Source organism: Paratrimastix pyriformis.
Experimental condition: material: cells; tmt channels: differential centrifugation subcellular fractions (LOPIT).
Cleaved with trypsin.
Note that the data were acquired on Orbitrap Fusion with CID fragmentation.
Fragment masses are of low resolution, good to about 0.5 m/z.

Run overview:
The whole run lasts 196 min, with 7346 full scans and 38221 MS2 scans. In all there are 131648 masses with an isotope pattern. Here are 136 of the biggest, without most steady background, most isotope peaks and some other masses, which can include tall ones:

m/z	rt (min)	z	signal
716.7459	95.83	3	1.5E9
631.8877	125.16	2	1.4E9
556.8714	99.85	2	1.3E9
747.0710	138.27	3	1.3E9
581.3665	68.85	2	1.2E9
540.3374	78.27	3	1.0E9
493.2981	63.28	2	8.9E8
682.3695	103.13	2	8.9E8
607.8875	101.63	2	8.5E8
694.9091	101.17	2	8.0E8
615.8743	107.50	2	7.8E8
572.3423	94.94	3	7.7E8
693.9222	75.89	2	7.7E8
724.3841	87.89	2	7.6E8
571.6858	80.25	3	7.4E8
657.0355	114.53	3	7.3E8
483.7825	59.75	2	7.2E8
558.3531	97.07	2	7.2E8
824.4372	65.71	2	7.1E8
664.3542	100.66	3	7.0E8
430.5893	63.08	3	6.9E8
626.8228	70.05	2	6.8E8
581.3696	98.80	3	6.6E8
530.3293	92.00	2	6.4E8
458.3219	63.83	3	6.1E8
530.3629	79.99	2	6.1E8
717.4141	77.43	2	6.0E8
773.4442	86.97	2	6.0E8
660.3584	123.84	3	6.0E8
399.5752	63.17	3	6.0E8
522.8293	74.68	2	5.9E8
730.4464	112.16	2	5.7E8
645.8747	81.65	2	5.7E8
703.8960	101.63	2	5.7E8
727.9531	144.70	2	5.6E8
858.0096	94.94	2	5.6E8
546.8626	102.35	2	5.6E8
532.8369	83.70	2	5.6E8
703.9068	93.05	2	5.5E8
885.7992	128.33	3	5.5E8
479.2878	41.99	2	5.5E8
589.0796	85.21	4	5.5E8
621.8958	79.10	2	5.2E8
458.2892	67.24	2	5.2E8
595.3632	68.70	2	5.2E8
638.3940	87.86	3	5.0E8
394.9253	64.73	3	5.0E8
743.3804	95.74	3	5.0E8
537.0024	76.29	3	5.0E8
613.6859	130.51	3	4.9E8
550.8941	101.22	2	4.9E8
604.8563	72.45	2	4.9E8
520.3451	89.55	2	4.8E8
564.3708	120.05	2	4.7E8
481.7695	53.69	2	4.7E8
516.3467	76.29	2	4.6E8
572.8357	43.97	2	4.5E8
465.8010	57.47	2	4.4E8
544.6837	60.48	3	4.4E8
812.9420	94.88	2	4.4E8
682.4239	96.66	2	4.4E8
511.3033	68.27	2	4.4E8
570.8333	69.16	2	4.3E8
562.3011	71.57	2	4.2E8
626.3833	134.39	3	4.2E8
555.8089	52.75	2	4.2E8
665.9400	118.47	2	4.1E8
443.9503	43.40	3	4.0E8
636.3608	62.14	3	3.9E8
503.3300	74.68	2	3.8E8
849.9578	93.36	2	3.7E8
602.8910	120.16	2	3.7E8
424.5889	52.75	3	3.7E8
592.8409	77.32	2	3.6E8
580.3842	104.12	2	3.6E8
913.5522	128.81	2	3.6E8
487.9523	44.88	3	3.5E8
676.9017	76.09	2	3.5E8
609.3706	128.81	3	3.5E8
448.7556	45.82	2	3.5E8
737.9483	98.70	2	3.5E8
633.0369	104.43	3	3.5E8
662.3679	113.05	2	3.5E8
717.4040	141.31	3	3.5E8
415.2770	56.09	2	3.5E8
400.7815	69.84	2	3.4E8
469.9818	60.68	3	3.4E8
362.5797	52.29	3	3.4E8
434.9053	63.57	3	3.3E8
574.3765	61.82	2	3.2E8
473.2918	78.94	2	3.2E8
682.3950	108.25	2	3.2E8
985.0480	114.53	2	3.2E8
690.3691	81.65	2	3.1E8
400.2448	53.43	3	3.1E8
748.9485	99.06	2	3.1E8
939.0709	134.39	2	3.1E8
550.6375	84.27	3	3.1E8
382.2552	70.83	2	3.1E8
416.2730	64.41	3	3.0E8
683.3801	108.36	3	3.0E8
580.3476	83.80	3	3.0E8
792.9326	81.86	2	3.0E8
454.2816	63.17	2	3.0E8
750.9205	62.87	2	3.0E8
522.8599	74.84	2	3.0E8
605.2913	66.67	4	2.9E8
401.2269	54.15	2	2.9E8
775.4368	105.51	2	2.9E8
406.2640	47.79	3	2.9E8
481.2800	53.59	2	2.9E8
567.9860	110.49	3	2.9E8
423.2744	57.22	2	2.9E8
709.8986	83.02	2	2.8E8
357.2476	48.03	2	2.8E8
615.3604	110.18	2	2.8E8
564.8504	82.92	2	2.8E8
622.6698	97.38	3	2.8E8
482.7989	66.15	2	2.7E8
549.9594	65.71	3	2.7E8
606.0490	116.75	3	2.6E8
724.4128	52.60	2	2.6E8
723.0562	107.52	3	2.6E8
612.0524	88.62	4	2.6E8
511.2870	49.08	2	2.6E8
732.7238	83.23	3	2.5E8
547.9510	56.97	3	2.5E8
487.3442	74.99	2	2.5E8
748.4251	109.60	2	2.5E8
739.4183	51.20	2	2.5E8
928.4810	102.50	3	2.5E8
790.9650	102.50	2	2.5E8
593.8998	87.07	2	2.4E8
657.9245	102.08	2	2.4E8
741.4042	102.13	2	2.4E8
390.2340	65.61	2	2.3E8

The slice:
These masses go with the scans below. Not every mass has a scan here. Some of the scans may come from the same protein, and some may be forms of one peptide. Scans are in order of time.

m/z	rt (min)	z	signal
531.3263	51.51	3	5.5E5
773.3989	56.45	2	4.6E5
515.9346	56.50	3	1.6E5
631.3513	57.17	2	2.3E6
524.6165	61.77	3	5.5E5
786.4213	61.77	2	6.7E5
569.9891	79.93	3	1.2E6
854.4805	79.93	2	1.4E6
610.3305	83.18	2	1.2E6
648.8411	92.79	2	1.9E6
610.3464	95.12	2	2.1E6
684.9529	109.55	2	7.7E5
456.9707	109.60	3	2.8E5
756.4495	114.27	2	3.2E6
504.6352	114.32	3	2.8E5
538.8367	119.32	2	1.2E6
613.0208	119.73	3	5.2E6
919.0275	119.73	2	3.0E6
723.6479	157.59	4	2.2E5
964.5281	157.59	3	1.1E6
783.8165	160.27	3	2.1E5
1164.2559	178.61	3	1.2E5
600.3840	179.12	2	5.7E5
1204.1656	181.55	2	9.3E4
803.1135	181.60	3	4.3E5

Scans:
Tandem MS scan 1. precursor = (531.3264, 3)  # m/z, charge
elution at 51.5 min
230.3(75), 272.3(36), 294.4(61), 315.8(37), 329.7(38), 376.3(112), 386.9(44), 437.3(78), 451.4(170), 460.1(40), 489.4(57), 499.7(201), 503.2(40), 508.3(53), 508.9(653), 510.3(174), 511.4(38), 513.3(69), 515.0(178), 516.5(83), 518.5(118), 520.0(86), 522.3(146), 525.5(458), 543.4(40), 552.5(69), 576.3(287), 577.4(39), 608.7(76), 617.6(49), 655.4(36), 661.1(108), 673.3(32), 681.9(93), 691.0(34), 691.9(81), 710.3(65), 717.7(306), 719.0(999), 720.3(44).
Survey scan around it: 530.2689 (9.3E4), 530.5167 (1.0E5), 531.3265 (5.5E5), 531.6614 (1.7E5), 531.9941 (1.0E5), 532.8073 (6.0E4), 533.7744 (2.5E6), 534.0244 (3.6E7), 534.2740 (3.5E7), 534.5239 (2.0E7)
Peak identities:
m/z 376.3: y1 +K[TMT6plex]
m/z 489.4: y2 +L
m/z 576.3: y3 +S
m/z 503.2: y7^2
m/z 451.4: b4^2
m/z 508.9: b5^2 +D
m/z 552.5: b6^2 +S
m/z 525.5: prec-H2O^3
m/z 577.4: y3 iso1
Best match: [TMT6plex]-K[TMT6plex]ANEDSLK[TMT6plex]
Estimated confidence: almost certain
From: DNA-directed RNA polymerase III subunit (PAPYR_1994, A0ABQ8UQJ8)

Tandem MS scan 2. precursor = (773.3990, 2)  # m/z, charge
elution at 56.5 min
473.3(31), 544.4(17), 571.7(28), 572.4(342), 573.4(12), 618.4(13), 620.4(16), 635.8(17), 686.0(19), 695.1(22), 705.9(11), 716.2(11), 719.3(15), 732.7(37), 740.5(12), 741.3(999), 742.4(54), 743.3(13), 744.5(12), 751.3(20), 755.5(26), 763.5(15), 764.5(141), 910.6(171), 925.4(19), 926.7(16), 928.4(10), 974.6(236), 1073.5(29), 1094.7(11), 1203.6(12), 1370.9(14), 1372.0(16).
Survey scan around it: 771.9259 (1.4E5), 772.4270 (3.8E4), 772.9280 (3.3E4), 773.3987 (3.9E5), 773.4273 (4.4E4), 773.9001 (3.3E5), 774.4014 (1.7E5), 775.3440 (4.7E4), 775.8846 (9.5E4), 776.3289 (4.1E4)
Peak identities:
m/z 974.6: y9
m/z 572.4: b3 +[TMT6plex]-LND
m/z 910.6: b7-H2O
m/z 764.5: prec-H2O^2
m/z 573.4: b3 iso1
Best match: [TMT6plex]-LNDPASTPQAM[Oxidation]R
Estimated confidence: almost certain
From: Sec1-like protein (PAPYR_4710, A0ABQ8UJK4)

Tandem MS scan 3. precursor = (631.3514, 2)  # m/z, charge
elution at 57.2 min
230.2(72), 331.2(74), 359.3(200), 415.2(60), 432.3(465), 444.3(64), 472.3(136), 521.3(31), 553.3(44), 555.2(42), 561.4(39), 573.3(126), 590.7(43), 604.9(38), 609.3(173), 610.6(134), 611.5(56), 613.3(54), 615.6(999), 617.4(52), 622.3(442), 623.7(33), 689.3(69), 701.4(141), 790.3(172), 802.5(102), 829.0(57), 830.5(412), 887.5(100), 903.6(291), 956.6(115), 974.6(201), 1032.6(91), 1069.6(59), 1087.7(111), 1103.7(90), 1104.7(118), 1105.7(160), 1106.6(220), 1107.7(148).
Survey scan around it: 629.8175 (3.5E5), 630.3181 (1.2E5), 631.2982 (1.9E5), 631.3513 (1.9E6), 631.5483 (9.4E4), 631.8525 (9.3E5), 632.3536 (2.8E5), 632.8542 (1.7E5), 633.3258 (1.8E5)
Peak identities:
m/z 432.3: y4
m/z 561.4: y5 +E
m/z 689.3: y6 +Q
m/z 790.3: y7 +T
m/z 903.6: y8 +L
m/z 359.3: b1 +[TMT6plex]-E
m/z 472.3: b2 +L
m/z 573.3: b3 +T
m/z 701.4: b4 +Q
m/z 830.5: b5 +E
m/z 887.5: b6 +G
m/z 974.6: b7 +S
m/z 1087.7: b8 +I
m/z 415.2: y4-NH3
m/z 555.2: b3-H2O
m/z 956.6: b7-H2O
m/z 1069.6: b8-H2O
m/z 331.2: a1
m/z 444.3: a2
m/z 802.5: a5
m/z 622.3: prec-H2O^2
Best match: [TMT6plex]-ELTQEGSIR
Estimated confidence: almost certain
From: EF-hand domain-containing protein (PAPYR_5839, A0ABQ8UKG3)

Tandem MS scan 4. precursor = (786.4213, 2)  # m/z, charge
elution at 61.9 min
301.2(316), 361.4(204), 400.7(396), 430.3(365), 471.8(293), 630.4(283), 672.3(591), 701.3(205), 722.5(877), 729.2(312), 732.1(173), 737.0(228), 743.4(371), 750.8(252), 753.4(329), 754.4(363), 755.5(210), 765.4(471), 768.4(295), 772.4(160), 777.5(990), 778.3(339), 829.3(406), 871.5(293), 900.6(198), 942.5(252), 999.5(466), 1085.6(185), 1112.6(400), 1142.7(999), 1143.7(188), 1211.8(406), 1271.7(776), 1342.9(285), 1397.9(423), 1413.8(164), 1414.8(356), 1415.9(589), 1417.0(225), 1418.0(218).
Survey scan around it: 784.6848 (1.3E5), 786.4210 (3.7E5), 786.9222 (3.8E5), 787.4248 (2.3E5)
Peak identities:
m/z 361.4: y3 +GER
m/z 630.4: y6 +GLV
m/z 701.3: y7 +A
m/z 772.4: y8 +A
m/z 829.3: y9 +G
m/z 900.6: y10 +A
m/z 1085.6: y12 +GQ
m/z 1142.7: y13 +G
m/z 1271.7: y14 +E
m/z 301.2: b1 +[TMT6plex]-A
m/z 430.3: b2 +E
m/z 672.3: b5 +GGQ
m/z 743.4: b6 +A
m/z 871.5: b8 +GA
m/z 942.5: b9 +A
m/z 999.5: b10 +G
m/z 1112.6: b11 +L
m/z 1211.8: b12 +V
m/z 1397.9: b14 +GE
m/z 777.5: prec-H2O^2
m/z 1143.7: y13 iso1
Best match: [TMT6plex]-AEGGQAGAAGLVGER
Estimated confidence: almost certain
From: small monomeric GTPase (PAPYR_2199, A0ABQ8UXY5)

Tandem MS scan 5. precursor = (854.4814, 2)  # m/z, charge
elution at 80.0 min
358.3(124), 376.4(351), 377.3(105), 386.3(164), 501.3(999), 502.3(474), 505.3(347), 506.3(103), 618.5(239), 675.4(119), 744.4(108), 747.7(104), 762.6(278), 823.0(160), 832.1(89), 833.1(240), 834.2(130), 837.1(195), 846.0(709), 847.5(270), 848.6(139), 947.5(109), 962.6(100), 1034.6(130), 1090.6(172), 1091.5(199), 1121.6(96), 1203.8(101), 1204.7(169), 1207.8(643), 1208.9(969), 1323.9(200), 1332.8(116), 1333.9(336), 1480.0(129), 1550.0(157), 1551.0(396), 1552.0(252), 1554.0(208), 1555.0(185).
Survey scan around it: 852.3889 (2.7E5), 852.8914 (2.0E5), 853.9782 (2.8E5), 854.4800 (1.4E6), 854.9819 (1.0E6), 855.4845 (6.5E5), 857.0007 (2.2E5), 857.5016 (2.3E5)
Peak identities:
m/z 376.4: y1 +K[TMT6plex]
m/z 505.3: y2 +E
m/z 618.5: y3 +I
m/z 847.5: y5 +TQ
m/z 1207.8: y9
m/z 386.3: b2 +[TMT6plex]-GV
m/z 501.3: b3 +D
m/z 675.4: b5 +SS
m/z 762.6: b6 +S
m/z 962.6: b8 +VT
m/z 1090.6: b9 +Q
m/z 1203.8: b10 +I
m/z 1332.8: b11 +E
m/z 744.4: b6-H2O
m/z 358.3: a2 or y1-H2O
m/z 377.3: y1 iso1
m/z 506.3: y2 iso1
m/z 848.6: y5 iso1
Best match: [TMT6plex]-GVDSSSVTQIEK[TMT6plex]
Estimated confidence: almost certain
From: Sec1-like protein (PAPYR_4710, A0ABQ8UJK4)

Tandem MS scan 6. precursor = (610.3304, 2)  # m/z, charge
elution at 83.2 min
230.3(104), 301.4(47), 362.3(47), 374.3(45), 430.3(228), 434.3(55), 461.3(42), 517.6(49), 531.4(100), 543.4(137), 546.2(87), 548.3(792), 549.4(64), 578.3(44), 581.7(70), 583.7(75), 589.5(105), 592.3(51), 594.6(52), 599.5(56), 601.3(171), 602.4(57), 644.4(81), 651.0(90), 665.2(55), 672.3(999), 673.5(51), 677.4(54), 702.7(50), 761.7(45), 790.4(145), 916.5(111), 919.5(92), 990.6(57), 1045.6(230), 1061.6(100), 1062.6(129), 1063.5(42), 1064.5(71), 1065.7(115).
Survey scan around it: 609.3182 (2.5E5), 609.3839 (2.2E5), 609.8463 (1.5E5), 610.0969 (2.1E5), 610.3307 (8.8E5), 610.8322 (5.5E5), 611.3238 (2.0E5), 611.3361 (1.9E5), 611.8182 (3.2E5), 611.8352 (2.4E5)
Peak identities:
m/z 548.3: y4
m/z 677.4: y5 +E
m/z 790.4: y6 +L
m/z 919.5: y7 +E
m/z 301.4: b1 +[TMT6plex]-A
m/z 430.3: b2 +E
m/z 543.4: b3 +L
m/z 672.3: b4 +E
m/z 916.5: b6 +PF
m/z 1045.6: b7 +E
m/z 434.3: y3-NH3
m/z 531.4: y4-NH3
m/z 644.4: a4
m/z 601.3: prec-H2O^2
m/z 549.4: y4 iso1
m/z 673.5: b4 iso1
Best match: [TMT6plex]-AELEPFER
Estimated confidence: almost certain
From: Sec1-like protein (PAPYR_4710, A0ABQ8UJK4)

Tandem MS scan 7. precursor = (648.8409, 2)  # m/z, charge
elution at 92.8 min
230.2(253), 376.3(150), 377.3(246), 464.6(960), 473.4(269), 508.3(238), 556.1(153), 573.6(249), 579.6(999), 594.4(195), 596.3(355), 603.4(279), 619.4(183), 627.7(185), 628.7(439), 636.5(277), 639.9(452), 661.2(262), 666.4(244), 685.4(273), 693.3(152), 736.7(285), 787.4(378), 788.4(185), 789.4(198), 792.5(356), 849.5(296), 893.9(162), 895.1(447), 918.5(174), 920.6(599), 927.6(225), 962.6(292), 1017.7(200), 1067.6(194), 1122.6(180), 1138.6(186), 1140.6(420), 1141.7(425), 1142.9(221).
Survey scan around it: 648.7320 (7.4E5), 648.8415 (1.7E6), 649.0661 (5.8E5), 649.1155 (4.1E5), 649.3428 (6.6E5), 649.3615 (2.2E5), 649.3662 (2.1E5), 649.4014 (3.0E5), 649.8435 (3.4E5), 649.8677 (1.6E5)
Peak identities:
m/z 789.4: y7
m/z 920.6: y8 +M
m/z 377.3: b1 +[TMT6plex]-F
m/z 508.3: b2 +M
m/z 636.5: b3 +Q
m/z 693.3: b4 +G
m/z 792.5: b5 +V
m/z 849.5: b6 +G
m/z 962.6: b7 +L
m/z 1122.6: b8 +C[Carbamidomethyl]
m/z 619.4: b3-NH3
m/z 639.9: prec-H2O^2
Best match: [TMT6plex]-FMQGVGLC[Carbamidomethyl]R
Estimated confidence: almost certain
From: UPF0160 protein C27H6.8 (PAPYR_5828, A0ABQ8UJ46)

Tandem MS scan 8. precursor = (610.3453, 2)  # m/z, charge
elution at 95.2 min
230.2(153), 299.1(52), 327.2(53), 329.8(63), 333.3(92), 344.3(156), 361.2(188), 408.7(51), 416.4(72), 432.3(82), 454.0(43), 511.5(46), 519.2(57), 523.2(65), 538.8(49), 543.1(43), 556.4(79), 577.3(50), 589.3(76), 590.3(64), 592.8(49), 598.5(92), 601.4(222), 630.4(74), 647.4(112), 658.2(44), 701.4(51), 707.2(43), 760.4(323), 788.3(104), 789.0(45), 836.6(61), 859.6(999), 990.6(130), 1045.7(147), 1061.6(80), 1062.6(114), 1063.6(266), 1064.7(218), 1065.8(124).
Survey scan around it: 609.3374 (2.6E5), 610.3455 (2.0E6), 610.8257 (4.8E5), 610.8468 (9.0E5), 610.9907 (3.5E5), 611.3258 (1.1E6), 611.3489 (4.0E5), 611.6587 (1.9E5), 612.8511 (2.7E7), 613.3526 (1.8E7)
Peak identities:
m/z 630.4: y5
m/z 701.4: y6 +A
m/z 432.3: b2 +[TMT6plex]-MA
m/z 519.2: b3 +S
m/z 647.4: b5 +AG
m/z 760.4: b6 +L
m/z 1045.7: b8 +VW
m/z 344.3: y2-NH3
m/z 556.4: y4-NH3
m/z 333.3: a1
m/z 361.2: y2 or b1
m/z 859.6: y8 or b7
m/z 601.4: prec-H2O^2
Best match: [TMT6plex]-MASAGLVWR
Estimated confidence: almost certain
From: UPF0160 protein C27H6.8 (PAPYR_5828, A0ABQ8UJ46)

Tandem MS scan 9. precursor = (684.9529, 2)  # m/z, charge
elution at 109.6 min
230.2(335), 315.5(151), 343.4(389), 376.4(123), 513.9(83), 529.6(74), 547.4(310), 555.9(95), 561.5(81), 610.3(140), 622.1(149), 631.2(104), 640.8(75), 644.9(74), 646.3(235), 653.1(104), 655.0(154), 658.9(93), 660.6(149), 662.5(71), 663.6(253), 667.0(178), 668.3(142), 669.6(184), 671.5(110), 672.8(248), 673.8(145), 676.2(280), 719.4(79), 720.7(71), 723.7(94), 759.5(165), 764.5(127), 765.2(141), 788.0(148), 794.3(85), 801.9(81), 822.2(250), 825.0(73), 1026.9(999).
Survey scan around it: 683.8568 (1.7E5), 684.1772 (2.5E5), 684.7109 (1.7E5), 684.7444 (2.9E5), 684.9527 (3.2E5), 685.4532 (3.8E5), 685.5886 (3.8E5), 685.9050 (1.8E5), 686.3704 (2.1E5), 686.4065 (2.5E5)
Peak identities:
m/z 376.4: y1 +K[TMT6plex]
m/z 547.4: y3 +GN
m/z 646.3: y4 +V
m/z 759.5: y5 +L
m/z 1026.9: y8 +PAV
m/z 513.9: y8^2
m/z 343.4: b1 +[TMT6plex]-L
m/z 610.3: b4 +PAV
m/z 723.7: b5 +L
m/z 676.2: prec-H2O^2
Best match: [TMT6plex]-LPAVLVGNK[TMT6plex]
Estimated confidence: almost certain
From: small monomeric GTPase (PAPYR_2199, A0ABQ8UXY5)

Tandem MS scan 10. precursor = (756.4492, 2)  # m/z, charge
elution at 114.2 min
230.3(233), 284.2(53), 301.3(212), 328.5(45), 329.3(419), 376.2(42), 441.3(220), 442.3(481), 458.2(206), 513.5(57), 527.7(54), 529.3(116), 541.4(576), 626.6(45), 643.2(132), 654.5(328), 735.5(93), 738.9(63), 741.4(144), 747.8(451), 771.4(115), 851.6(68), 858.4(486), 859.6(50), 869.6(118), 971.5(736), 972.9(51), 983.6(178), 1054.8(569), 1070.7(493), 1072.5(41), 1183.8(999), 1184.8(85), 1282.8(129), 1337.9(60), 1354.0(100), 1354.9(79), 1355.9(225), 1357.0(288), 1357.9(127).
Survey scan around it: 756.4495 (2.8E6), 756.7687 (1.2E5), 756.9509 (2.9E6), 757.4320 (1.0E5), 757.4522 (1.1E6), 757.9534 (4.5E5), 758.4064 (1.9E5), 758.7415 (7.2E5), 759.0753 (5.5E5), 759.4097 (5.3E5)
Peak identities:
m/z 458.2: y3 +PWR
m/z 529.3: y4 +A
m/z 643.2: y5 +N
m/z 771.4: y6 +Q
m/z 858.4: y7 +S
m/z 971.5: y8 +L
m/z 1070.7: y9 +V
m/z 1183.8: y10 +L
m/z 329.3: b1 +[TMT6plex]-V
m/z 442.3: b2 +L
m/z 541.4: b3 +V
m/z 654.5: b4 +L
m/z 741.4: b5 +S
m/z 869.6: b6 +Q
m/z 983.6: b7 +N
m/z 1054.8: b8 +A
m/z 1337.9: b10 +PW
m/z 441.3: y3-NH3
m/z 851.6: b6-H2O
m/z 301.3: a1
m/z 513.5: a3
m/z 626.6: a4
m/z 747.8: prec-H2O^2
m/z 859.6: y7 iso1
m/z 1184.8: y10 iso1
Best match: [TMT6plex]-VLVLSQNAPWR
Estimated confidence: almost certain
From: UPF0160 protein C27H6.8 (PAPYR_5828, A0ABQ8UJ46)

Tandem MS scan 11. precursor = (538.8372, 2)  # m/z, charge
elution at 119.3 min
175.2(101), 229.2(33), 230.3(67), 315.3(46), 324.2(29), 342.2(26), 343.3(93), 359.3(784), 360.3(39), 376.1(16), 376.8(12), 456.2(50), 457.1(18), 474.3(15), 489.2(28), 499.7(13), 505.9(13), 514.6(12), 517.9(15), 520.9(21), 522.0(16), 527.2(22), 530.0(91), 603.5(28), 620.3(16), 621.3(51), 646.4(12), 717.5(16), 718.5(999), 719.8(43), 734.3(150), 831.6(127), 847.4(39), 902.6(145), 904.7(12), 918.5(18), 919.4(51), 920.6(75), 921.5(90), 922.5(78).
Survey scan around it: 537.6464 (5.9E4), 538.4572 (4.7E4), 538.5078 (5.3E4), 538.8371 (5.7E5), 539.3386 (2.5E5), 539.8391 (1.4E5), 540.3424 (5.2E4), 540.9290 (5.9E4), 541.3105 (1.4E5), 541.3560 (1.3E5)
Peak identities:
m/z 175.2: y1 +R
m/z 359.3: y3 +LA
m/z 621.3: y5 +FD
m/z 734.3: y6 +I
m/z 343.3: b1 +[TMT6plex]-I
m/z 603.5: b3 +IF
m/z 718.5: b4 +D
m/z 831.6: b5 +L
m/z 902.6: b6 +A
m/z 229.2: y2-NH3
m/z 342.2: y3-NH3
m/z 315.3: a1
m/z 530.0: prec-H2O^2
m/z 360.3: y3 iso1
Best match: [TMT6plex]-IIFDLAR
Estimated confidence: almost certain
From: EF-hand domain-containing protein (PAPYR_5839, A0ABQ8UKG3)

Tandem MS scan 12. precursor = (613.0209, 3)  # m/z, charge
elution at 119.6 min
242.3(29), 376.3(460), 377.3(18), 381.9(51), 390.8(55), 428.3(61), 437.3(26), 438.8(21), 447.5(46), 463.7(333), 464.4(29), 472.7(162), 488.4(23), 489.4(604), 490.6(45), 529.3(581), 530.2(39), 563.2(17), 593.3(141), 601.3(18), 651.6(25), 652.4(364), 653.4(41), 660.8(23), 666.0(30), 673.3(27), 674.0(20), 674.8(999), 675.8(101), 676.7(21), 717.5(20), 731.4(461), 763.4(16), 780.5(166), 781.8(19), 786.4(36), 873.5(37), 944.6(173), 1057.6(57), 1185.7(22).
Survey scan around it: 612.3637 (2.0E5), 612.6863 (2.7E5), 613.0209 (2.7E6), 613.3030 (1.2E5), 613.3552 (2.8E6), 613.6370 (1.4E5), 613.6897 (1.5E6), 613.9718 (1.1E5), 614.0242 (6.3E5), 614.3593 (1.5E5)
Peak identities:
m/z 376.3: y1 +K[TMT6plex]
m/z 489.4: y2 +I
m/z 652.4: y3 +Y
m/z 780.5: y4 +Q
m/z 390.8: y4^2
m/z 447.5: y5^2 +L
m/z 673.3: b5
m/z 786.4: b6 +L
m/z 873.5: b7 +S
m/z 437.3: b7^2
m/z 944.6: b8 +A
m/z 472.7: b8^2
m/z 1057.6: b9 +L
m/z 529.3: b9^2
m/z 1185.7: b10 +Q
m/z 593.3: b10^2
m/z 674.8: b11^2 +Y
m/z 731.4: b12^2 +I
m/z 428.3: b7-H2O^2
m/z 463.7: b8-H2O^2
m/z 666.0: b11-H2O^2
m/z 377.3: y1 iso1
m/z 490.6: y2 iso1
m/z 653.4: y3 iso1
Best match: [TMT6plex]-EAGADLSALQYIK[TMT6plex]
Estimated confidence: almost certain
From: Sec1-like protein (PAPYR_4710, A0ABQ8UJK4)

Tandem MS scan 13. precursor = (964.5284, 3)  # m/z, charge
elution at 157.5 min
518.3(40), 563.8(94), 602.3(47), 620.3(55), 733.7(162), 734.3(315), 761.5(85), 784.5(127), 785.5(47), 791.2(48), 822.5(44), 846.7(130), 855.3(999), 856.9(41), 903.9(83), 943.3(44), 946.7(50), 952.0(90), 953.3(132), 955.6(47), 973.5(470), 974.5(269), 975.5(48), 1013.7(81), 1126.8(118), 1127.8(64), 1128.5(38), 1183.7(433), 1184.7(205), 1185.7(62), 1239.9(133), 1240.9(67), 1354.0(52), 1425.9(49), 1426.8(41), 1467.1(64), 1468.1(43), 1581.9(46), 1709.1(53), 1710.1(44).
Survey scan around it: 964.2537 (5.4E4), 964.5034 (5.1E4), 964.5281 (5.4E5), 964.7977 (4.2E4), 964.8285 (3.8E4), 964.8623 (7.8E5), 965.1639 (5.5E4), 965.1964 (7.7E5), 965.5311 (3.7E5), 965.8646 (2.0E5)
Peak identities:
m/z 518.3: y4
m/z 761.5: y6 +QD
m/z 973.5: y8 +PD
m/z 1183.7: y10 +PI
m/z 1425.9: y12 +NQ
m/z 784.5: b5
m/z 1013.7: b7 +TQ
m/z 1126.8: b8 +I
m/z 1239.9: b9 +L
m/z 1354.0: b10 +N
m/z 1467.1: b11 +L
m/z 734.3: b11^2
m/z 791.2: b12^2 +N
m/z 1709.1: b13 +Q
m/z 855.3: b13^2
m/z 903.9: b14^2 +P
m/z 955.6: y8-H2O
m/z 785.5: b5 iso1
m/z 974.5: y8 iso1
m/z 1127.8: b8 iso1
m/z 1184.7: y10 iso1
m/z 1240.9: b9 iso1
m/z 1426.8: y12 iso1
m/z 1468.1: b11 iso1
m/z 1710.1: b13 iso1
Best match: [TMT6plex]-QIEAITQILNLNQPIPDQDELTR
Estimated confidence: highly likely
From: Sec1-like protein (PAPYR_4710, A0ABQ8UJK4)

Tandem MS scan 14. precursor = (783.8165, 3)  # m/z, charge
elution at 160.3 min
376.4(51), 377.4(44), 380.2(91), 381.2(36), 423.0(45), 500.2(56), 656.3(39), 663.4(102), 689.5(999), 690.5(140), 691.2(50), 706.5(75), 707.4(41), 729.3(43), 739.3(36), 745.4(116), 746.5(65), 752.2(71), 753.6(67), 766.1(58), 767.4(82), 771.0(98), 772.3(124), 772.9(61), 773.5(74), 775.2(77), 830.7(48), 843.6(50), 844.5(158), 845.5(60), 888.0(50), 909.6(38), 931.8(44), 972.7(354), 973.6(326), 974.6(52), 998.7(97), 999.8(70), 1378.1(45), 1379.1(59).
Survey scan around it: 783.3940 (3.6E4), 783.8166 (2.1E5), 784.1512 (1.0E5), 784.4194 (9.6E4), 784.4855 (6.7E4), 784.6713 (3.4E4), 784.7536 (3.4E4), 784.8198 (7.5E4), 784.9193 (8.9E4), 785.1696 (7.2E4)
Peak identities:
m/z 376.4: y1 +K[TMT6plex]
m/z 689.5: y4 +EAL
m/z 998.7: y7 +PLV
m/z 753.6: y12^2
m/z 844.5: b6
m/z 972.7: b7 +Q
m/z 745.4: b5 or y12-NH3^2
m/z 690.5: y4 iso1
m/z 845.5: b6 iso1
m/z 999.8: y7 iso1
Best match: [TMT6plex]-FAALLVQPPGQPLVEALK[TMT6plex]
Estimated confidence: highly likely
From: small monomeric GTPase (PAPYR_2199, A0ABQ8UXY5)

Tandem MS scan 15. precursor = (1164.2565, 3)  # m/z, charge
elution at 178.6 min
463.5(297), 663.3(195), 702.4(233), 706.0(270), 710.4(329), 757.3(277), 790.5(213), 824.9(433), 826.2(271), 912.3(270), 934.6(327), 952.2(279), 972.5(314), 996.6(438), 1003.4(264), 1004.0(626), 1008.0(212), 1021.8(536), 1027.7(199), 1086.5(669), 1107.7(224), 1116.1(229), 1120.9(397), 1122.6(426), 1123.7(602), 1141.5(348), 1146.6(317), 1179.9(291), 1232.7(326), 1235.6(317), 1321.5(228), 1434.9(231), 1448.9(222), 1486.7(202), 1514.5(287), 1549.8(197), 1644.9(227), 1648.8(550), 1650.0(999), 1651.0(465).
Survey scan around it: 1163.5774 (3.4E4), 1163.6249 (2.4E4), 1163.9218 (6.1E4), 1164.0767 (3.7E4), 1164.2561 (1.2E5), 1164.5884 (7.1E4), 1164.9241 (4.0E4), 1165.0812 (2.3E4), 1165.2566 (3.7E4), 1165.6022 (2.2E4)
Peak identities:
m/z 463.5: y2 +SK[TMT6plex]
m/z 934.6: y6
m/z 1021.8: y7 +S
m/z 1122.6: y8 +T
m/z 1179.9: y9 +G
m/z 1116.1: y18^2
m/z 1648.8: b11
m/z 1120.9: b16^2
m/z 1514.5: b24^2
m/z 790.5: b5-H2O or y13-H2O^2
m/z 1003.4: y16^2 or b14^2
Best match: [TMT6plex]-VGFDC[Carbamidomethyl]C[Carbamidomethyl]QYLLYPFLYAAGTSIQETSK[TMT6plex] as its M+1 isotope
Estimated confidence: highly likely
From: Uncharacterized protein (PAPYR_6627, A0ABQ8UEV8)

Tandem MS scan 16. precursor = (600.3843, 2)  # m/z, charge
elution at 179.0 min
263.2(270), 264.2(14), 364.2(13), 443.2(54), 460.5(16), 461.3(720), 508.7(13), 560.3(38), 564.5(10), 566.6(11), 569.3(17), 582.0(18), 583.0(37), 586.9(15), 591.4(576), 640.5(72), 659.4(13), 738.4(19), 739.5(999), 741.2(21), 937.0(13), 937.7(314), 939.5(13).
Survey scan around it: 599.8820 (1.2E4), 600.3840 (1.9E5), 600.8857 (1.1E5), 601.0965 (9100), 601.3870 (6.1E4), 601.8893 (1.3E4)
Peak identities:
m/z 263.2: y2 +PF
m/z 364.2: y3 +T
m/z 461.3: y4 +P
m/z 560.3: y5 +V
m/z 640.5: b4
m/z 739.5: b5 +V
m/z 937.7: b7 +PT
m/z 443.2: y4-H2O
m/z 591.4: prec-H2O^2
Best match: [TMT6plex]-LILAVPTPF
Estimated confidence: almost certain
From: Uncharacterized protein (PAPYR_5843, A0ABQ8ULS7)

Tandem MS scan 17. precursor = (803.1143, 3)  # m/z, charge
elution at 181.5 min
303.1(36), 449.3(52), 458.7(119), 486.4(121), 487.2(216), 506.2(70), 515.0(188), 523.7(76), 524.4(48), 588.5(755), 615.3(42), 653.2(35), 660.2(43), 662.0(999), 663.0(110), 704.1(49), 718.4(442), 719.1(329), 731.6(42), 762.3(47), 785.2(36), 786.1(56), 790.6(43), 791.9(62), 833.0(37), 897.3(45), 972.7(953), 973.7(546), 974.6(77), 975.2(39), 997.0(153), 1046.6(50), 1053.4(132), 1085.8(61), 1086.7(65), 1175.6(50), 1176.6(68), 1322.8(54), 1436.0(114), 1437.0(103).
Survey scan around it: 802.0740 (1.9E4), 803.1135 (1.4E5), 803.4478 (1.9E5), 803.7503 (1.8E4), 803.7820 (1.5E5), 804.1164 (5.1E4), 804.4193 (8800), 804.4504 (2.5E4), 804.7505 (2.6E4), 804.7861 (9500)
Peak identities:
m/z 303.1: y2 +QR
m/z 615.3: y5 +QAL
m/z 972.7: y8 +PLF
m/z 1085.8: y9 +I
m/z 506.2: b2 +[TMT6plex]-EF
m/z 731.6: b5 +PGA
m/z 1046.6: b8 +TTL
m/z 1175.6: b9 +E
m/z 588.5: b9^2
m/z 1322.8: b10 +F
m/z 662.0: b10^2
m/z 1436.0: b11 +I
m/z 718.4: b11^2
m/z 897.3: b14^2 +PLF
m/z 997.0: b16^2 +QA
m/z 1053.4: b17^2 +L
m/z 487.2: y4 or y8^2
m/z 973.7: y8 iso1
m/z 1437.0: b11 iso1
Best match: [TMT6plex]-EFPGATTLEFIPLFQALQR
Estimated confidence: almost certain
From: EF-hand domain-containing protein (PAPYR_5839, A0ABQ8UKG3)

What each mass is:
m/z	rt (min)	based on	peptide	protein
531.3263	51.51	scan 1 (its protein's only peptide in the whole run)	[TMT6plex]-K[TMT6plex]ANEDSLK[TMT6plex]	DNA-directed RNA polymerase III subunit (A0ABQ8UQJ8) (rests on one peptide)
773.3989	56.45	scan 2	[TMT6plex]-LNDPASTPQAM[Oxidation]R	Sec1-like protein (A0ABQ8UJK4)
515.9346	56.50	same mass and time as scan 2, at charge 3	[TMT6plex]-LNDPASTPQAM[Oxidation]R	Sec1-like protein (A0ABQ8UJK4)
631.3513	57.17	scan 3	[TMT6plex]-ELTQEGSIR	EF-hand domain-containing protein (A0ABQ8UKG3)
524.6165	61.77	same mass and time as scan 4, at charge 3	[TMT6plex]-AEGGQAGAAGLVGER	small monomeric GTPase (A0ABQ8UXY5)
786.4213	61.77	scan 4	[TMT6plex]-AEGGQAGAAGLVGER	small monomeric GTPase (A0ABQ8UXY5)
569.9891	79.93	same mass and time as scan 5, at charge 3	[TMT6plex]-GVDSSSVTQIEK[TMT6plex]	Sec1-like protein (A0ABQ8UJK4)
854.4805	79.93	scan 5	[TMT6plex]-GVDSSSVTQIEK[TMT6plex]	Sec1-like protein (A0ABQ8UJK4)
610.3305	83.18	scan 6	[TMT6plex]-AELEPFER	Sec1-like protein (A0ABQ8UJK4)
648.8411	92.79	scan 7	[TMT6plex]-FMQGVGLC[Carbamidomethyl]R	UPF0160 protein C27H6.8 (A0ABQ8UJ46)
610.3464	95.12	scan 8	[TMT6plex]-MASAGLVWR	UPF0160 protein C27H6.8 (A0ABQ8UJ46)
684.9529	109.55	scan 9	[TMT6plex]-LPAVLVGNK[TMT6plex]	small monomeric GTPase (A0ABQ8UXY5)
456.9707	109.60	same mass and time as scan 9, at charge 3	[TMT6plex]-LPAVLVGNK[TMT6plex]	small monomeric GTPase (A0ABQ8UXY5)
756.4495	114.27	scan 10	[TMT6plex]-VLVLSQNAPWR	UPF0160 protein C27H6.8 (A0ABQ8UJ46)
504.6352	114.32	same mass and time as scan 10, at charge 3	[TMT6plex]-VLVLSQNAPWR	UPF0160 protein C27H6.8 (A0ABQ8UJ46)
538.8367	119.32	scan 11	[TMT6plex]-IIFDLAR	EF-hand domain-containing protein (A0ABQ8UKG3)
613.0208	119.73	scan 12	[TMT6plex]-EAGADLSALQYIK[TMT6plex]	Sec1-like protein (A0ABQ8UJK4)
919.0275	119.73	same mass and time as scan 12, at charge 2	[TMT6plex]-EAGADLSALQYIK[TMT6plex]	Sec1-like protein (A0ABQ8UJK4)
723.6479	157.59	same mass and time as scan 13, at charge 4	[TMT6plex]-QIEAITQILNLNQPIPDQDELTR	Sec1-like protein (A0ABQ8UJK4)
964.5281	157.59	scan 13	[TMT6plex]-QIEAITQILNLNQPIPDQDELTR	Sec1-like protein (A0ABQ8UJK4)
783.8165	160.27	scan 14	[TMT6plex]-FAALLVQPPGQPLVEALK[TMT6plex]	small monomeric GTPase (A0ABQ8UXY5)
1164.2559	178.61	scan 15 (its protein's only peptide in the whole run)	[TMT6plex]-VGFDC[Carbamidomethyl]C[Carbamidomethyl]QYLLYPFLYAAGTSIQETSK[TMT6plex] as its M+1 isotope	Uncharacterized protein (A0ABQ8UEV8) (rests on one peptide)
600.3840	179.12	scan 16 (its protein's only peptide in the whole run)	[TMT6plex]-LILAVPTPF	Uncharacterized protein (A0ABQ8ULS7) (rests on one peptide)
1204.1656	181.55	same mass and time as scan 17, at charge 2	[TMT6plex]-EFPGATTLEFIPLFQALQR	EF-hand domain-containing protein (A0ABQ8UKG3)
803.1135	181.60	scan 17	[TMT6plex]-EFPGATTLEFIPLFQALQR	EF-hand domain-containing protein (A0ABQ8UKG3)

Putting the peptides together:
- Scans 2, 5, 6, 12 and 13: 5 peptides of Sec1-like protein (PAPYR_4710, A0ABQ8UJK4). These scans cover residues 484-506, 602-613, 640-651, 1048-1055 and 1059-1071 of its 1206 residues.
- Scans 3, 11 and 17: 3 peptides of EF-hand domain-containing protein (PAPYR_5839, A0ABQ8UKG3). These scans cover residues 54-60, 201-219 and 450-458 of its 465 residues.
- Scans 4, 9 and 14: 3 peptides of small monomeric GTPase (PAPYR_2199, A0ABQ8UXY5). These scans cover residues 99-116, 350-364 and 1291-1299 of its 1550 residues.
- Scans 7, 8 and 10: 3 peptides of UPF0160 protein C27H6.8 (PAPYR_5828, A0ABQ8UJ46). These scans cover residues 86-94, 181-189 and 228-238 of its 338 residues.